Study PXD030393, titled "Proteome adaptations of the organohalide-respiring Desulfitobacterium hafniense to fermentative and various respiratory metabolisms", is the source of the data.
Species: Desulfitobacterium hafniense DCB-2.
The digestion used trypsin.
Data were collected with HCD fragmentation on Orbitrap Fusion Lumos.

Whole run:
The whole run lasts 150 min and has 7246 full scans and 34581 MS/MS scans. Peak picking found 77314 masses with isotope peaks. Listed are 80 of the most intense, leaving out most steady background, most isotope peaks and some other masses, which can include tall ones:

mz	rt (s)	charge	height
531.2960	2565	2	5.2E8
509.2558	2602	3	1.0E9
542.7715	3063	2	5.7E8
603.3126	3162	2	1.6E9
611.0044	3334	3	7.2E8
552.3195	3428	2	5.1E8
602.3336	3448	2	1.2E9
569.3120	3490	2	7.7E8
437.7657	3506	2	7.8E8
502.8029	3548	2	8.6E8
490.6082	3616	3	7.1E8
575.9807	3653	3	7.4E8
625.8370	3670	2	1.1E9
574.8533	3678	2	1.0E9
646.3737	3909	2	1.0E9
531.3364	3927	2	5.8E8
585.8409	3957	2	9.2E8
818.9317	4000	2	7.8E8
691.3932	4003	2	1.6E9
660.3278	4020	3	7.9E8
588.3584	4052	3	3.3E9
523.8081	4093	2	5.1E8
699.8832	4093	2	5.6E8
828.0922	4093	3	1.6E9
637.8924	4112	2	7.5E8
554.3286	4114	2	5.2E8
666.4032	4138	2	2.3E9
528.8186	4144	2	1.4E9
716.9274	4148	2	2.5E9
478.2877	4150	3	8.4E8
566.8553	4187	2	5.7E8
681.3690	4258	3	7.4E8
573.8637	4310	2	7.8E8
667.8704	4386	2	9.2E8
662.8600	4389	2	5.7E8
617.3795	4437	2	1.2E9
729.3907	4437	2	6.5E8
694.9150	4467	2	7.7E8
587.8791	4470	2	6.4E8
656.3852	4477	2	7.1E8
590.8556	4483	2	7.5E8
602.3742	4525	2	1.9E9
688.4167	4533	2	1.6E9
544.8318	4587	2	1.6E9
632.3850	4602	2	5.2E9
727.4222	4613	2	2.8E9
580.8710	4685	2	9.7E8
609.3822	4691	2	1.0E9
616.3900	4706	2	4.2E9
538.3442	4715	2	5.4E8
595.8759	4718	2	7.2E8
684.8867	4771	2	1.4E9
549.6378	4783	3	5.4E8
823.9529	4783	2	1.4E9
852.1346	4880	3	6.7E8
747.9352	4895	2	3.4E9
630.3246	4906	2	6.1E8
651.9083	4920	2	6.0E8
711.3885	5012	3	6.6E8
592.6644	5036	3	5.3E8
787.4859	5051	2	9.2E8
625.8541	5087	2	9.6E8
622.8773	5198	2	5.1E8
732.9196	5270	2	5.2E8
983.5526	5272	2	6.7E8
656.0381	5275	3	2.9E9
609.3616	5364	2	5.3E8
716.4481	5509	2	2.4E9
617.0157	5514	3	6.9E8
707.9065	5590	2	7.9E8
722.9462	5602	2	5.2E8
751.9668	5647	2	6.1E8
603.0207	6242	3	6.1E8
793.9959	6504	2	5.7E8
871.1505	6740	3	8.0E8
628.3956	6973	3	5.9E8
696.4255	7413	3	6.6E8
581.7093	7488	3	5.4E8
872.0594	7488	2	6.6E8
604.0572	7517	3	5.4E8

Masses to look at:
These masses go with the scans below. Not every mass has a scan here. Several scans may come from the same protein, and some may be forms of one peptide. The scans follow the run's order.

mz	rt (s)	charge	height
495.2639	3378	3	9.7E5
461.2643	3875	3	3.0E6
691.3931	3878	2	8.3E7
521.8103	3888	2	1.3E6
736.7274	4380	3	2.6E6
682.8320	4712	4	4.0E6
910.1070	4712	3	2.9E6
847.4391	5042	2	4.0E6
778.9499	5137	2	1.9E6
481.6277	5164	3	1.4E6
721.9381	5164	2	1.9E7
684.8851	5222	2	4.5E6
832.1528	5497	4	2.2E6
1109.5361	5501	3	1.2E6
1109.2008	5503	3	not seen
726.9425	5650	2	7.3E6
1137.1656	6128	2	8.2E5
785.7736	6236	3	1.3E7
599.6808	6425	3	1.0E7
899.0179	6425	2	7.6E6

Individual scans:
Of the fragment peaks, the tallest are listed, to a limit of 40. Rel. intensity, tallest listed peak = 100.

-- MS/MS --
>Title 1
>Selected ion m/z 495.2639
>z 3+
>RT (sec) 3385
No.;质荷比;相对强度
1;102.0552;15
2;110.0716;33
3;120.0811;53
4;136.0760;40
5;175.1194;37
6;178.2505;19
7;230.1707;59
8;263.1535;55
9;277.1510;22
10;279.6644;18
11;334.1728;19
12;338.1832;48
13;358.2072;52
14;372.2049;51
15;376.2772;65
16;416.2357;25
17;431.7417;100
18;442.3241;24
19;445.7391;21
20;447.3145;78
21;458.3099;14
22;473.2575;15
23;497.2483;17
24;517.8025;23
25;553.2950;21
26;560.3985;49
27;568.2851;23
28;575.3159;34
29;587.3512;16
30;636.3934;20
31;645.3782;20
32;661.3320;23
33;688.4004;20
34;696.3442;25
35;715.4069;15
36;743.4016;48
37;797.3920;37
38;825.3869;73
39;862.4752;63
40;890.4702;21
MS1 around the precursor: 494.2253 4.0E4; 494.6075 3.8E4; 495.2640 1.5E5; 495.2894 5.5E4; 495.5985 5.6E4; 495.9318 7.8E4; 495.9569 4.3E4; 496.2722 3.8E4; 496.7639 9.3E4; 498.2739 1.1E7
Labelled peaks: 175.1194 -> y1 +R | 458.3099 -> y4 +ILG | 587.3512 -> y5 +E | 688.4004 -> y6 +T | 416.2357 -> b2 +[+229.1629]-EG | 553.2950 -> b3 +H | 277.1510 -> b3++ | 334.1728 -> b4++ +N | 102.0552 -> immonium E | 110.0716 -> immonium H | 230.1707 -> intact tag
Top candidate: [+229.1629]-EGHNETEILGR (strong, 90%)

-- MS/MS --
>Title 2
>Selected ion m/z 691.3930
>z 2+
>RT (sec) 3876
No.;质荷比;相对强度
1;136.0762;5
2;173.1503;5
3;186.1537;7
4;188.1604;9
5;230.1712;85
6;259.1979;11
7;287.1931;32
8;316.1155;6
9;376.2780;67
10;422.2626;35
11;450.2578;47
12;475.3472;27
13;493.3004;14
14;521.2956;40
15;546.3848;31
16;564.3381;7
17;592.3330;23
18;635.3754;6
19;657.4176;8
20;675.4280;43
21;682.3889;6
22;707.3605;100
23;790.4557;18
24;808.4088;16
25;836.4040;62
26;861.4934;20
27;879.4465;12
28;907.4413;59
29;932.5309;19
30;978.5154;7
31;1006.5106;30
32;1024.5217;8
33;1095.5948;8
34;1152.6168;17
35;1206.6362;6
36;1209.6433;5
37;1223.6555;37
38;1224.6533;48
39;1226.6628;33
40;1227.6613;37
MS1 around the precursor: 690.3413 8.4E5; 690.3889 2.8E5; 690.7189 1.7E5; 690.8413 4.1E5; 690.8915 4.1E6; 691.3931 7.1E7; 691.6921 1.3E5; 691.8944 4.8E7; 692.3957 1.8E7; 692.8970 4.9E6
Labelled peaks: 376.2780 -> y1 +K[+229.1629] | 475.3472 -> y2 +V | 546.3848 -> y3 +A | 675.4280 -> y4 +E | 790.4557 -> y5 +D | 861.4934 -> y6 +A | 932.5309 -> y7 +A | 1095.5948 -> y8 +Y | 287.1931 -> b1 +[+229.1629]-G | 450.2578 -> b2 +Y | 521.2956 -> b3 +A | 592.3330 -> b4 +A | 707.3605 -> b5 +D | 836.4040 -> b6 +E | 907.4413 -> b7 +A | 1006.5106 -> b8 +V | 657.4176 -> y4-H2O | 259.1979 -> a1 | 422.2626 -> a2 | 493.3004 -> a3 | 564.3381 -> a4 | 808.4088 -> a6 | 879.4465 -> a7 | 978.5154 -> a8 | 682.3889 -> prec-H2O++ | 316.1155 -> ADE internal | 136.0762 -> immonium Y | 230.1712 -> intact tag
Top candidate: [+229.1629]-GYAADEAVK[+229.1629] (very strong, 99%)

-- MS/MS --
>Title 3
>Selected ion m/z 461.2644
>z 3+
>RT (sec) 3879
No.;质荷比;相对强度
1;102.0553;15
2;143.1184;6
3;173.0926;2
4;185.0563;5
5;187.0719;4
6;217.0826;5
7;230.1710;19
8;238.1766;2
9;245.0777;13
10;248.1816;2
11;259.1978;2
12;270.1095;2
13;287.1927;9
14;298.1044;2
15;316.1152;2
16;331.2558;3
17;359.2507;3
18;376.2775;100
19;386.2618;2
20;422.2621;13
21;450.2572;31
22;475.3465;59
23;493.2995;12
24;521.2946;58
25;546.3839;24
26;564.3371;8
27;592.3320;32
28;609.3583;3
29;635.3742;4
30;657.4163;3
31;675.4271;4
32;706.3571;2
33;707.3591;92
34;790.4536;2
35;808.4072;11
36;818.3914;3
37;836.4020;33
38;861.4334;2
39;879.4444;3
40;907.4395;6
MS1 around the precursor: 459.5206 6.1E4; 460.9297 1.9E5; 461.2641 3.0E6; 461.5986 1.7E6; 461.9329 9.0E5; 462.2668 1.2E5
The same neutral mass as scan 2, at another charge and at about the same time. Recurring here: scan 2's b5, b6, b7, y1, y2, y3, y4 and y5.
Labelled peaks: 376.2775 -> y1 +K[+229.1629] | 475.3465 -> y2 +V | 238.1766 -> y2++ | 546.3839 -> y3 +A | 675.4271 -> y4 +E | 790.4536 -> y5 +D | 287.1927 -> b1 +[+229.1629]-G | 450.2572 -> b2 +Y | 521.2946 -> b3 +A | 592.3320 -> b4 +A | 707.3591 -> b5 +D | 836.4020 -> b6 +E | 907.4395 -> b7 +A | 359.2507 -> y1-NH3 | 657.4163 -> y4-H2O | 818.3914 -> b6-H2O | 259.1978 -> a1 | 422.2621 -> a2 | 493.2995 -> a3 | 564.3371 -> a4 | 808.4072 -> a6 | 879.4444 -> a7 | 187.0719 -> AD internal | 217.0826 -> DE-CO internal | 245.0777 -> DE internal | 298.1044 -> ADE-H2O internal | 316.1152 -> ADE internal | 102.0553 -> immonium E | 230.1710 -> intact tag
Top candidate: [+229.1629]-GYAADEAVK[+229.1629] (very strong, 99%)

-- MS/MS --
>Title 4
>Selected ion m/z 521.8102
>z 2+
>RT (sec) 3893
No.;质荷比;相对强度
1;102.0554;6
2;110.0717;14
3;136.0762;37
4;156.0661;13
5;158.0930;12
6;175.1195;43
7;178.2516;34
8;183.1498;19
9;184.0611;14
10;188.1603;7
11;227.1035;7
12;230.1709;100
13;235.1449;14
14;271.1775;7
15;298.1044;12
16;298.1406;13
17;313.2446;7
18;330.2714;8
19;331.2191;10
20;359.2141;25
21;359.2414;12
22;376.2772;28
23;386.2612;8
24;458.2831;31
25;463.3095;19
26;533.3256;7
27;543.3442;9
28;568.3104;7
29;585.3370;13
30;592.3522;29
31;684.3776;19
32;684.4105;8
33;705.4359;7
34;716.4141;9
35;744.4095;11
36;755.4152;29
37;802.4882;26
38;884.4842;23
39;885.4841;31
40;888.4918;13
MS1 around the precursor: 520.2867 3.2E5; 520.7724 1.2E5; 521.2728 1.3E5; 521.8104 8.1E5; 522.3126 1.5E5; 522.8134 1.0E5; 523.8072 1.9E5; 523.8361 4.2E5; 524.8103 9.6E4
Labelled peaks: none made
Top candidate: no peptide assigned

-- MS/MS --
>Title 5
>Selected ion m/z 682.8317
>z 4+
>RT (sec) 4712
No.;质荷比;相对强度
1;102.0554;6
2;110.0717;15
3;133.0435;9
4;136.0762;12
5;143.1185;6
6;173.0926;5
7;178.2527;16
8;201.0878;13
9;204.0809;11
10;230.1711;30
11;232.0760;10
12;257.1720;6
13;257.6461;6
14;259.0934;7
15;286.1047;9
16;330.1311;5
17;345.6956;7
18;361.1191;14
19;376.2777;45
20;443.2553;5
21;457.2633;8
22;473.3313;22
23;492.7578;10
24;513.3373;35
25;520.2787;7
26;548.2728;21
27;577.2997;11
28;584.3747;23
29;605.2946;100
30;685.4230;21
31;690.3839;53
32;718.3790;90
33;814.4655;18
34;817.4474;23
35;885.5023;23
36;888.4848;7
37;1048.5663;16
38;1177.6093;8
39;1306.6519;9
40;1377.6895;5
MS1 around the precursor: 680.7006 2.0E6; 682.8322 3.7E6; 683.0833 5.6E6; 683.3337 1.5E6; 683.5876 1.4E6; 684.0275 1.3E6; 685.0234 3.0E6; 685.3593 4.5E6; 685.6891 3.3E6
Labelled peaks: 376.2777 -> y1 +K[+229.1629] | 513.3373 -> y2 +H | 257.1720 -> y2++ | 584.3747 -> y3 +A | 685.4230 -> y4 +T | 814.4655 -> y5 +E | 885.5023 -> y6 +A | 443.2553 -> y6++ | 1048.5663 -> y7 +Y | 1177.6093 -> y8 +E | 1306.6519 -> y9 +E | 1377.6895 -> y10 +A | 548.2728 -> b3 +[+229.1629]-TGC[+57.0215] | 605.2946 -> b4 +G | 718.3790 -> b5 +I | 817.4474 -> b6 +V | 888.4848 -> b7 +A | 520.2787 -> a3 | 577.2997 -> a4 | 690.3839 -> a5 | 173.0926 -> TA internal | 201.0878 -> AE internal | 204.0809 -> C[+57.0215]A-CO internal | 232.0760 -> C[+57.0215]A internal | 259.0934 -> EE internal | 330.1311 -> AEE internal | 361.1191 -> EC[+57.0215]A internal | 102.0554 -> immonium E | 110.0717 -> immonium H | 133.0435 -> immonium C(cam) | 136.0762 -> immonium Y | 230.1711 -> intact tag
Top candidate: [+229.1629]-TGC[+57.0215]GIVASSEC[+57.0215]AEEYAETAHK[+229.1629] (very strong, 99%)

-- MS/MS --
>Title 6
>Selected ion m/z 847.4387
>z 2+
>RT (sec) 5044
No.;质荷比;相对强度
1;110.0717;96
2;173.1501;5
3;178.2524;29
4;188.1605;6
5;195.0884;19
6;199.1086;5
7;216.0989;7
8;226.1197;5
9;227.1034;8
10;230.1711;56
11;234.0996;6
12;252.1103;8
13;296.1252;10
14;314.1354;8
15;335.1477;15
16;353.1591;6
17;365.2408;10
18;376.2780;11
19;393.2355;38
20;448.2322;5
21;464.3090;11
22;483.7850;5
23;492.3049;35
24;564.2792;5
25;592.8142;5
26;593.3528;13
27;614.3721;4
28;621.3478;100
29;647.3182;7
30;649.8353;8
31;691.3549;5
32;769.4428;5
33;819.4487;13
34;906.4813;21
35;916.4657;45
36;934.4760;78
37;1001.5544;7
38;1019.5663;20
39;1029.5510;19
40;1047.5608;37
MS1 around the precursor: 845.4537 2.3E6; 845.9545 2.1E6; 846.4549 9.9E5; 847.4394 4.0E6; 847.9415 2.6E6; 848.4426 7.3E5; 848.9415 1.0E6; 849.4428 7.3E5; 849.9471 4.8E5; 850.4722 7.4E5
Labelled peaks: 647.3182 -> y6 | 393.2355 -> b1 +[+229.1629]-Y | 492.3049 -> b2 +V | 621.3478 -> b3 +E | 934.4760 -> b6 +PES | 1047.5608 -> b7 +I | 592.8142 -> b8++ +H | 649.8353 -> b10++ +GG | 916.4657 -> b6-H2O | 1029.5510 -> b7-H2O | 691.3549 -> b11-H2O++ | 365.2408 -> a1 | 464.3090 -> a2 | 593.3528 -> a3 | 906.4813 -> a6 | 1019.5663 -> a7 | 195.0884 -> HG internal | 199.1086 -> EP-CO internal | 216.0989 -> GGT internal | 227.1034 -> EP internal | 252.1103 -> HGG internal | 296.1252 -> PES-H2O internal | 314.1354 -> PES internal | 353.1591 -> HGGT internal | 564.2792 -> PESIH internal | 110.0717 -> immonium H | 230.1711 -> intact tag
Top candidate: [+229.1629]-YVEPESIHGGTLY (very strong, 99%)

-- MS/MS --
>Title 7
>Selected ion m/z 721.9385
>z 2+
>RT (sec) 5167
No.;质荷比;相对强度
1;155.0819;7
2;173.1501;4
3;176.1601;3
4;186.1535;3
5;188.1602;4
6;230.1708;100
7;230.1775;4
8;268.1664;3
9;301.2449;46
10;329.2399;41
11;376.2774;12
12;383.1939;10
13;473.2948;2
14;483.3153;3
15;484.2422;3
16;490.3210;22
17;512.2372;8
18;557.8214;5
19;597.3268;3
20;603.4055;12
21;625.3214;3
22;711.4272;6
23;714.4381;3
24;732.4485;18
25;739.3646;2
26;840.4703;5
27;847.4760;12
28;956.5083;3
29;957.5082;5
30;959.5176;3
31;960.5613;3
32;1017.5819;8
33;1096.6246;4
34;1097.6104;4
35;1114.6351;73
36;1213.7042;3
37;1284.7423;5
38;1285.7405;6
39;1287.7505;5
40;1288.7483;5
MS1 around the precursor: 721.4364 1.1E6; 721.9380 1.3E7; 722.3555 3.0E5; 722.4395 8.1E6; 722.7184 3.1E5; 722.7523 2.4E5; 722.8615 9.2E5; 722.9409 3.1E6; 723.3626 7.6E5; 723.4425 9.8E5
Labelled peaks: 376.2774 -> y1 +K[+229.1629] | 490.3210 -> y2 +N | 603.4055 -> y3 +I | 732.4485 -> y4 +E | 847.4760 -> y5 +D | 960.5613 -> y6 +I | 1017.5819 -> y7 +G | 1114.6351 -> y8 +P | 557.8214 -> y8++ | 329.2399 -> b1 +[+229.1629]-V | 483.3153 -> b3 +PG | 711.4272 -> b5 +ID | 840.4703 -> b6 +E | 473.2948 -> y2-NH3 | 714.4381 -> y4-H2O | 1096.6246 -> y8-H2O | 1097.6104 -> y8-NH3 | 301.2449 -> a1 | 155.0819 -> PG internal | 268.1664 -> PGI internal | 383.1939 -> PGID internal | 512.2372 -> PGIDE internal | 625.3214 -> PGIDEI internal | 230.1708 -> intact tag
Top candidate: [+229.1629]-VPGIDEINK[+229.1629] (very strong, 99%)

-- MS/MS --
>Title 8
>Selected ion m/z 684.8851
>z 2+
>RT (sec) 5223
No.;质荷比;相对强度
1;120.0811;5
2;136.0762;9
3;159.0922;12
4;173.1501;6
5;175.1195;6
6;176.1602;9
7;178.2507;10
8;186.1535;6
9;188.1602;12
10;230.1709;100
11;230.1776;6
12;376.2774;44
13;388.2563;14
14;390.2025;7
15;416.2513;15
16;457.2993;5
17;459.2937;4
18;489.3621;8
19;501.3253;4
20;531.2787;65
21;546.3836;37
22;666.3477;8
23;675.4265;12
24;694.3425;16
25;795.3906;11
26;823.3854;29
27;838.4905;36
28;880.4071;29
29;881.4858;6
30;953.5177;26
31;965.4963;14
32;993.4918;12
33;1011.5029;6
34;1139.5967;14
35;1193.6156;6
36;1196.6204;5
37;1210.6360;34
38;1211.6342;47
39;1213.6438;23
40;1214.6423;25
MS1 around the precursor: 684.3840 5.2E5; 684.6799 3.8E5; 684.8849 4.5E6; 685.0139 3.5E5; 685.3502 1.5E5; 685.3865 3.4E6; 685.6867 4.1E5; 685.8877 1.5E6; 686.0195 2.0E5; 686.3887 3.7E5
Labelled peaks: 376.2774 -> y1 +K[+229.1629] | 489.3621 -> y2 +I | 546.3836 -> y3 +G | 675.4265 -> y4 +E | 838.4905 -> y5 +Y | 953.5177 -> y6 +D | 416.2513 -> b1 +[+229.1629]-W | 531.2787 -> b2 +D | 694.3425 -> b3 +Y | 823.3854 -> b4 +E | 880.4071 -> b5 +G | 993.4918 -> b6 +I | 388.2563 -> a1 | 666.3477 -> a3 | 795.3906 -> a4 | 965.4963 -> a6 | 136.0762 -> immonium Y | 159.0922 -> immonium W | 230.1709 -> intact tag
Top candidate: [+229.1629]-WDYEGIK[+229.1629] (very strong, 99%)

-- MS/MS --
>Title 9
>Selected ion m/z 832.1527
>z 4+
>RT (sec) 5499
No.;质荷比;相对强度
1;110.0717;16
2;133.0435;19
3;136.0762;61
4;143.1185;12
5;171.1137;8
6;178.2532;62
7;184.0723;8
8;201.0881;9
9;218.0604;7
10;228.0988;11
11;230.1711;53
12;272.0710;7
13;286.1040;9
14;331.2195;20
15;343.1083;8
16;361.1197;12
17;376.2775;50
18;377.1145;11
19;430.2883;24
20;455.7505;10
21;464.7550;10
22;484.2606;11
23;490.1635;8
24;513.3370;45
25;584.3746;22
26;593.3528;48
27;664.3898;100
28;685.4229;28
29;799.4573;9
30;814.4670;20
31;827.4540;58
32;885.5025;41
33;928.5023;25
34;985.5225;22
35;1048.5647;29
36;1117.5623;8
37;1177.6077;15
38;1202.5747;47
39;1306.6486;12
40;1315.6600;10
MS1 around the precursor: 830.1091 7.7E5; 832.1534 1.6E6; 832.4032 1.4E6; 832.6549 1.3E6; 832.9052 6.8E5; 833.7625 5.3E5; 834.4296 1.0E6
Compared with scan 5, this peptide measures about 597.28 Da heavier. Recurring here: scan 5's y2, y3, y4, y5, y6, y7, y8 and y9. Shifted by that mass: that scan's b4 to 1202.5747 (b9 here), b5 to 1315.6600 (b10 here).
Labelled peaks: 376.2775 -> y1 +K[+229.1629] | 513.3370 -> y2 +H | 584.3746 -> y3 +A | 685.4229 -> y4 +T | 814.4670 -> y5 +E | 885.5025 -> y6 +A | 1048.5647 -> y7 +Y | 1177.6077 -> y8 +E | 1306.6486 -> y9 +E | 331.2195 -> b1 +[+229.1629]-T | 430.2883 -> b2 +V | 593.3528 -> b3 +Y | 664.3898 -> b4 +A | 827.4540 -> b5 +Y | 928.5023 -> b6 +T | 985.5225 -> b7 +G | 1202.5747 -> b9 +C[+57.0215]G | 1315.6600 -> b10 +I | 799.4573 -> a5 | 143.1185 -> GI-CO internal | 171.1137 -> GI internal | 201.0881 -> AE internal | 218.0604 -> GC[+57.0215] internal | 343.1083 -> EC[+57.0215]A-H2O internal | 361.1197 -> EC[+57.0215]A internal | 377.1145 -> SEC[+57.0215] internal | 490.1635 -> EC[+57.0215]AE internal | 110.0717 -> immonium H | 133.0435 -> immonium C(cam) | 136.0762 -> immonium Y | 230.1711 -> intact tag
Top candidate: [+229.1629]-TVYAYTGC[+57.0215]GIVASSEC[+57.0215]AEEYAETAHK[+229.1629] (very strong, 99%)

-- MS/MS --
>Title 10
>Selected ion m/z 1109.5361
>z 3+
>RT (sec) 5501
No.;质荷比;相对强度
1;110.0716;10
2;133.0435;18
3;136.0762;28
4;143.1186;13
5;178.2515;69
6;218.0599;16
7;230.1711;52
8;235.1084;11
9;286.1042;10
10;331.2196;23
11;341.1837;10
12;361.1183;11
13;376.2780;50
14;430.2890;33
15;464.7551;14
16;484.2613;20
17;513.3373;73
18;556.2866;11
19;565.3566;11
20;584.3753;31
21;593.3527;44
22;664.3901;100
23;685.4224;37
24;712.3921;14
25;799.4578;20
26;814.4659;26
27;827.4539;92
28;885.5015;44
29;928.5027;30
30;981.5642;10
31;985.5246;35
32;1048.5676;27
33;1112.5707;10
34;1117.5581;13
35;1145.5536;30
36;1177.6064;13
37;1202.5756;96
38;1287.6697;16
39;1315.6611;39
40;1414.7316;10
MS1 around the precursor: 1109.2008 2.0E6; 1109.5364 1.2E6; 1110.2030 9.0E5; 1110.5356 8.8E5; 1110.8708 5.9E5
Labelled peaks: 376.2780 -> y1 +K[+229.1629] | 513.3373 -> y2 +H | 584.3753 -> y3 +A | 685.4224 -> y4 +T | 814.4659 -> y5 +E | 885.5015 -> y6 +A | 1048.5676 -> y7 +Y | 1177.6064 -> y8 +E | 331.2196 -> b1 +[+229.1629]-T | 430.2890 -> b2 +V | 593.3527 -> b3 +Y | 664.3901 -> b4 +A | 827.4539 -> b5 +Y | 928.5027 -> b6 +T | 985.5246 -> b7 +G | 1145.5536 -> b8 +C[+57.0215] | 1202.5756 -> b9 +G | 1315.6611 -> b10 +I | 1414.7316 -> b11 +V | 565.3566 -> a3 | 799.4578 -> a5 | 1117.5581 -> a8 | 1287.6697 -> a10 | 218.0599 -> GC[+57.0215] internal | 235.1084 -> YA internal | 361.1183 -> EC[+57.0215]A internal | 110.0716 -> immonium H | 133.0435 -> immonium C(cam) | 136.0762 -> immonium Y | 230.1711 -> intact tag
Top candidate: [+229.1629]-TVYAYTGC[+57.0215]GIVASSEC[+57.0215]AEEYAETAHK[+229.1629] picked at isotope +1 (very strong, 99%)

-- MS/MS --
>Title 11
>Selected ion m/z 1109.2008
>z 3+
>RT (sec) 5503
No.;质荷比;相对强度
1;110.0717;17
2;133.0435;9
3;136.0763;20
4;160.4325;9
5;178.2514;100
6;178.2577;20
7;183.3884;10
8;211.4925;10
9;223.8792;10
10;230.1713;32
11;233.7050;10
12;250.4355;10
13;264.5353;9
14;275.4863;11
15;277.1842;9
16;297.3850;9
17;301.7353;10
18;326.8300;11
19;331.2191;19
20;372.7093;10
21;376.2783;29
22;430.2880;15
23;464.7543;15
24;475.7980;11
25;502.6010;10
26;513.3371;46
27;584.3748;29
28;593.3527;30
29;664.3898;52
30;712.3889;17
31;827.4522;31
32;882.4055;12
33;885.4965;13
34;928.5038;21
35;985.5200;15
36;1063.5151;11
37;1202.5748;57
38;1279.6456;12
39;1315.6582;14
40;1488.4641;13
Same neutral mass as scan 9, at another charge and at about the same time. Shared peaks include scan 9's b6, b7, b9, b10, y1, y2, y3 and y6.
Labelled peaks: 376.2783 -> y1 +K[+229.1629] | 513.3371 -> y2 +H | 584.3748 -> y3 +A | 885.4965 -> y6 +AET | 331.2191 -> b1 +[+229.1629]-T | 430.2880 -> b2 +V | 593.3527 -> b3 +Y | 664.3898 -> b4 +A | 827.4522 -> b5 +Y | 928.5038 -> b6 +T | 985.5200 -> b7 +G | 1202.5748 -> b9 +C[+57.0215]G | 1315.6582 -> b10 +I | 110.0717 -> immonium H | 133.0435 -> immonium C(cam) | 136.0763 -> immonium Y | 230.1713 -> intact tag
Top candidate: [+229.1629]-TVYAYTGC[+57.0215]GIVASSEC[+57.0215]AEEYAETAHK[+229.1629] (very strong, 99%)

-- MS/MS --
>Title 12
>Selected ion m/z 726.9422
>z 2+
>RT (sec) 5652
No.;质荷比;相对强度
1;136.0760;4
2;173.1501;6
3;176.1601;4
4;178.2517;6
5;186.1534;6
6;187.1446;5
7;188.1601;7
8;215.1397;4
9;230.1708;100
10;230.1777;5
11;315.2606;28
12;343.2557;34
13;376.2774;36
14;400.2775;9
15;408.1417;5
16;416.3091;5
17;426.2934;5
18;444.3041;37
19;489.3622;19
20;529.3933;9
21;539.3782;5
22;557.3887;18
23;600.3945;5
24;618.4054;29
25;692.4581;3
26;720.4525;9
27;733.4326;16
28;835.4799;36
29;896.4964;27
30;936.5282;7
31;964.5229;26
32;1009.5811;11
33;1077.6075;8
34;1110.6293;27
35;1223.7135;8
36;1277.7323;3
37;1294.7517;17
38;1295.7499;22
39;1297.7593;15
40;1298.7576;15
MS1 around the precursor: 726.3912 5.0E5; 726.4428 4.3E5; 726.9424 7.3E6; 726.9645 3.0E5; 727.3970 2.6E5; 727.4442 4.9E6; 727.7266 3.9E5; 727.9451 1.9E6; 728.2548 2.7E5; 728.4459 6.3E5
Labelled peaks: 376.2774 -> y1 +K[+229.1629] | 489.3622 -> y2 +I | 618.4054 -> y3 +E | 733.4326 -> y4 +D | 896.4964 -> y5 +Y | 1009.5811 -> y6 +I | 1110.6293 -> y7 +T | 343.2557 -> b1 +[+229.1629]-I | 444.3041 -> b2 +T | 557.3887 -> b3 +I | 720.4525 -> b4 +Y | 835.4799 -> b5 +D | 964.5229 -> b6 +E | 1077.6075 -> b7 +I | 600.3945 -> y3-H2O | 426.2934 -> b2-H2O | 539.3782 -> b3-H2O | 315.2606 -> a1 | 416.3091 -> a2 | 529.3933 -> a3 | 692.4581 -> a4 | 936.5282 -> a6 | 187.1446 -> TI-CO internal | 215.1397 -> TI internal | 408.1417 -> YDE internal | 136.0760 -> immonium Y | 230.1708 -> intact tag
Top candidate: [+229.1629]-ITIYDEIK[+229.1629] (very strong, 99%)

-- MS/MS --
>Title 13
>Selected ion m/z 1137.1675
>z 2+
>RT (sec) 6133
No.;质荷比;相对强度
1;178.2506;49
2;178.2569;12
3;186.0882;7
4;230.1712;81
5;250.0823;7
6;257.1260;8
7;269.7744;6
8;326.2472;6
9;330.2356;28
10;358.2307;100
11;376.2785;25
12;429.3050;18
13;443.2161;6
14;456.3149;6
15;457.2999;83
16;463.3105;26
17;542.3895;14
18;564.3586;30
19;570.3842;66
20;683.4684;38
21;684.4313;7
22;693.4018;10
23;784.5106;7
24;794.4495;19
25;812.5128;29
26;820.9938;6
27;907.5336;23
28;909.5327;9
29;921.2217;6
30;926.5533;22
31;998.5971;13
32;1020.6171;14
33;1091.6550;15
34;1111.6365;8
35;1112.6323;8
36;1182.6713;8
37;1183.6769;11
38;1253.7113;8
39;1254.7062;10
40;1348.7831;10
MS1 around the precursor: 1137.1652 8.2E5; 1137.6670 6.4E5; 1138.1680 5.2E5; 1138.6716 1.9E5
Labelled peaks: 376.2785 -> y1 +K[+229.1629] | 463.3105 -> y2 +S | 564.3586 -> y3 +T | 693.4018 -> y4 +E | 794.4495 -> y5 +T | 907.5336 -> y6 +L | 1020.6171 -> y7 +L | 1091.6550 -> y8 +A | 358.2307 -> b1 +[+229.1629]-Q | 457.2999 -> b2 +V | 570.3842 -> b3 +L | 683.4684 -> b4 +L | 812.5128 -> b5 +E | 926.5533 -> b6 +N | 1111.6365 -> b8 +AN | 1182.6713 -> b9 +A | 1253.7113 -> b10 +A | 909.5327 -> b6-NH3 | 1348.7831 -> b11-H2O | 330.2356 -> a1 | 429.3050 -> a2 | 542.3895 -> a3 | 186.0882 -> NA internal | 257.1260 -> ANA internal | 326.2472 -> VLL internal | 230.1712 -> intact tag | 1112.6323 -> b8 isotope | 1183.6769 -> b9 isotope | 1254.7062 -> b10 isotope
Top candidate: [+229.1629]-QVLLENANAALLTETSK[+229.1629] (very strong, 99%)

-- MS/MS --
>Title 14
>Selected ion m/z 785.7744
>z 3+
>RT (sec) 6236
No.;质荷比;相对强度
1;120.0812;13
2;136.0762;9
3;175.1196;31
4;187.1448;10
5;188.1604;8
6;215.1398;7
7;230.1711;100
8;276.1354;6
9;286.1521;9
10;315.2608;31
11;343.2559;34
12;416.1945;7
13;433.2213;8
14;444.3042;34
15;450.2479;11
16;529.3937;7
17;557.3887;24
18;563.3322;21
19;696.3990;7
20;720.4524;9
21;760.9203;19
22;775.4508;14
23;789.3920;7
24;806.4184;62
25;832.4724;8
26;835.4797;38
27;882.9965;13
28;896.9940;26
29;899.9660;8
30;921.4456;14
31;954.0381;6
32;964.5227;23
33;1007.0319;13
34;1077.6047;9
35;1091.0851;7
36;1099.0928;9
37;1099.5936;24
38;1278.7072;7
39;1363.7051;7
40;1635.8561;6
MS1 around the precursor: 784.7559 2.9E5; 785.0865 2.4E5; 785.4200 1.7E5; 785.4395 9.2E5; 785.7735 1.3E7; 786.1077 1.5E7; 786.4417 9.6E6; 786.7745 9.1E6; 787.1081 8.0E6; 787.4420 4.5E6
Compared with scan 12, this peptide measures about 902.43 Da heavier. The peaks in common include scan 12's b1, b2, b3, b4, b5, b6 and b7. Moved by the same mass: that scan's y1 to 1278.7072 (y8 here), y4 to 1635.8561 (y11 here).
Labelled peaks: 175.1196 -> y1 +R | 450.2479 -> y3 +FQ | 563.3322 -> y4 +I | 806.4184 -> y6 +NE | 921.4456 -> y7 +D | 1278.7072 -> y8 +K[+229.1629] | 696.3990 -> y9++ +I | 760.9203 -> y10++ +E | 1635.8561 -> y11 +D | 899.9660 -> y12++ +Y | 1007.0319 -> y14++ +TI | 343.2559 -> b1 +[+229.1629]-I | 444.3042 -> b2 +T | 557.3887 -> b3 +I | 720.4524 -> b4 +Y | 835.4797 -> b5 +D | 964.5227 -> b6 +E | 1077.6047 -> b7 +I | 775.4508 -> b9++ +K[+229.1629]D | 832.4724 -> b10++ +N | 896.9940 -> b11++ +E | 286.1521 -> y2-NH3 | 433.2213 -> y3-NH3 | 789.3920 -> y6-NH3 | 315.2608 -> a1 | 529.3937 -> a3 | 187.1448 -> TI-CO internal | 215.1398 -> TI internal | 276.1354 -> FQ internal | 120.0812 -> immonium F | 136.0762 -> immonium Y | 230.1711 -> intact tag
Top candidate: [+229.1629]-ITIYDEIK[+229.1629]DNEIFQR (very strong, 99%)

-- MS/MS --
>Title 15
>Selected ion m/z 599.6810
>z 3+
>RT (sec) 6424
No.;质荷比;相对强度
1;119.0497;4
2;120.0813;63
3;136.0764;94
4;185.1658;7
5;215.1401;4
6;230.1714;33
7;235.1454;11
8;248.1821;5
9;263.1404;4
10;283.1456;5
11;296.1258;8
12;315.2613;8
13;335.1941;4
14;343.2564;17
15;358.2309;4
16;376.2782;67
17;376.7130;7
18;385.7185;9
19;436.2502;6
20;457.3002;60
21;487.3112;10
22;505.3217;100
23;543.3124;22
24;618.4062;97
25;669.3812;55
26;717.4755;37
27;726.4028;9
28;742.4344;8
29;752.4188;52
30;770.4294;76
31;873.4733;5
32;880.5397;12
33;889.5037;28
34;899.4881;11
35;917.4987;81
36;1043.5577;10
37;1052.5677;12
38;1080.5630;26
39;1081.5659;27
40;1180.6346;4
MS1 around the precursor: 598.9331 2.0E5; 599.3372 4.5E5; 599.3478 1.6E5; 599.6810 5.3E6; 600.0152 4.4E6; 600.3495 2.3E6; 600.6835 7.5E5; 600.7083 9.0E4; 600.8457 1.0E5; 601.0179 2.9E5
Labelled peaks: 376.2782 -> y1 +K[+229.1629] | 505.3217 -> y2 +E | 618.4062 -> y3 +L | 717.4755 -> y4 +V | 880.5397 -> y5 +Y | 343.2564 -> b1 +[+229.1629]-I | 457.3002 -> b2 +N | 669.3812 -> b4 +PD | 770.4294 -> b5 +T | 917.4987 -> b6 +F | 1080.5630 -> b7 +Y | 487.3112 -> y2-H2O | 752.4188 -> b5-H2O | 899.4881 -> b6-H2O | 315.2613 -> a1 | 742.4344 -> a5 | 889.5037 -> a6 | 1052.5677 -> a7 | 235.1454 -> YV-CO internal | 263.1404 -> YV internal | 120.0813 -> immonium F | 136.0764 -> immonium Y | 230.1714 -> intact tag | 1081.5659 -> b7 isotope
Top candidate: [+229.1629]-INPDTFYVLEK[+229.1629] (very strong, 99%)

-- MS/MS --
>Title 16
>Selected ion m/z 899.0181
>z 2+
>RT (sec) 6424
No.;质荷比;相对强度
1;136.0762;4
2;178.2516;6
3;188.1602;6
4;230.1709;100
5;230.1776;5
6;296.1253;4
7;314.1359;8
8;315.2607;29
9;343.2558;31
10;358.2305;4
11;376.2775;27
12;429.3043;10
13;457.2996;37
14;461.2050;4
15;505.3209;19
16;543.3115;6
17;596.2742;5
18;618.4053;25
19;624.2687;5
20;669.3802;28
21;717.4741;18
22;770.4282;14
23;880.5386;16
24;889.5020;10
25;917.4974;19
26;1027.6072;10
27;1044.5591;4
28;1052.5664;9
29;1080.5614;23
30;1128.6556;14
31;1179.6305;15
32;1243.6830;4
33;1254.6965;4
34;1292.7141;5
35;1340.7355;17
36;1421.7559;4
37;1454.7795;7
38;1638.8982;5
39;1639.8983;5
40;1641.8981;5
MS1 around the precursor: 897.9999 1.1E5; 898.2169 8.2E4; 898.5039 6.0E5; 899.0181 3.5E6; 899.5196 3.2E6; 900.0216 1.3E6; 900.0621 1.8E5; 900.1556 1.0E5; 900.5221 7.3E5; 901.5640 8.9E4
The same neutral mass as scan 15, in a different charge state and at about the same time. Recurring here: scan 15's b5, b6, b7, y1, y2, y3, y4 and y5.
Labelled peaks: 376.2775 -> y1 +K[+229.1629] | 505.3209 -> y2 +E | 618.4053 -> y3 +L | 717.4741 -> y4 +V | 880.5386 -> y5 +Y | 1027.6072 -> y6 +F | 1128.6556 -> y7 +T | 1243.6830 -> y8 +D | 1340.7355 -> y9 +P | 1454.7795 -> y10 +N | 343.2558 -> b1 +[+229.1629]-I | 457.2996 -> b2 +N | 669.3802 -> b4 +PD | 770.4282 -> b5 +T | 917.4974 -> b6 +F | 1080.5614 -> b7 +Y | 1179.6305 -> b8 +V | 1292.7141 -> b9 +L | 1421.7559 -> b10 +E | 315.2607 -> a1 | 429.3043 -> a2 | 889.5020 -> a6 | 1052.5664 -> a7 | 296.1253 -> PDT-H2O internal | 314.1359 -> PDT internal | 461.2050 -> PDTF internal | 624.2687 -> PDTFY internal | 136.0762 -> immonium Y | 230.1709 -> intact tag
Top candidate: [+229.1629]-INPDTFYVLEK[+229.1629] (very strong, 99%)

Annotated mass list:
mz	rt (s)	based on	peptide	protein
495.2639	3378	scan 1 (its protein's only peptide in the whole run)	[+229.1629]-EGHNETEILGR	Hemerythrin-like domain-containing protein (B8G112) (rests on one peptide)
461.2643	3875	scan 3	[+229.1629]-GYAADEAVK[+229.1629]	FAD:protein FMN transferase (B8FP31)
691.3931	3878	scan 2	[+229.1629]-GYAADEAVK[+229.1629]	FAD:protein FMN transferase (B8FP31)
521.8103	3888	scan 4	unlabelled	-
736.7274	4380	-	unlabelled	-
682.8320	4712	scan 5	[+229.1629]-TGC[+57.0215]GIVASSEC[+57.0215]AEEYAETAHK[+229.1629]	isochorismate synthase (B8FTY7)
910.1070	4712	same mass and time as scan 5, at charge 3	[+229.1629]-TGC[+57.0215]GIVASSEC[+57.0215]AEEYAETAHK[+229.1629]	isochorismate synthase (B8FTY7)
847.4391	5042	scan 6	[+229.1629]-YVEPESIHGGTLY	Prokaryotic membrane lipoprotein lipid attachment site profile (B8FUF6)
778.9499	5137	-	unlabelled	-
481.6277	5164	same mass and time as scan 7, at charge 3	[+229.1629]-VPGIDEINK[+229.1629]	FAD:protein FMN transferase (B8FP31)
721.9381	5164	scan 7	[+229.1629]-VPGIDEINK[+229.1629]	FAD:protein FMN transferase (B8FP31)
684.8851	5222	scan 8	[+229.1629]-WDYEGIK[+229.1629]	Prokaryotic membrane lipoprotein lipid attachment site profile (B8FUF6)
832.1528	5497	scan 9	[+229.1629]-TVYAYTGC[+57.0215]GIVASSEC[+57.0215]AEEYAETAHK[+229.1629]	isochorismate synthase (B8FTY7)
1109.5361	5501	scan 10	[+229.1629]-TVYAYTGC[+57.0215]GIVASSEC[+57.0215]AEEYAETAHK[+229.1629] picked at isotope +1	isochorismate synthase (B8FTY7)
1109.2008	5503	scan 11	[+229.1629]-TVYAYTGC[+57.0215]GIVASSEC[+57.0215]AEEYAETAHK[+229.1629]	isochorismate synthase (B8FTY7)
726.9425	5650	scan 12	[+229.1629]-ITIYDEIK[+229.1629]	FAD:protein FMN transferase (B8FP31)
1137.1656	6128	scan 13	[+229.1629]-QVLLENANAALLTETSK[+229.1629]	Ferredoxin (B8FXA0)
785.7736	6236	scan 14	[+229.1629]-ITIYDEIK[+229.1629]DNEIFQR	FAD:protein FMN transferase (B8FP31)
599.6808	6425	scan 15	[+229.1629]-INPDTFYVLEK[+229.1629]	FAD:protein FMN transferase (B8FP31)
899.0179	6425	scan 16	[+229.1629]-INPDTFYVLEK[+229.1629]	FAD:protein FMN transferase (B8FP31)

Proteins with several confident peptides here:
- Scans 2, 3, 7, 12, 14, 15 and 16: 5 peptides of FAD:protein FMN transferase (Dhaf_1504, B8FP31). These scans cover residues 55-69, 106-116, 148-156 and 192-200 of its 366 residues.
- Scans 5, 9, 10 and 11: 2 peptides of isochorismate synthase (Dhaf_0469, B8FTY7). These scans cover residues 353-378 of its 386 residues.
- Scans 6 and 8: 2 peptides of Prokaryotic membrane lipoprotein lipid attachment site profile (Dhaf_2543, B8FUF6). These scans cover residues 284-290 and 333-345 of its 392 residues.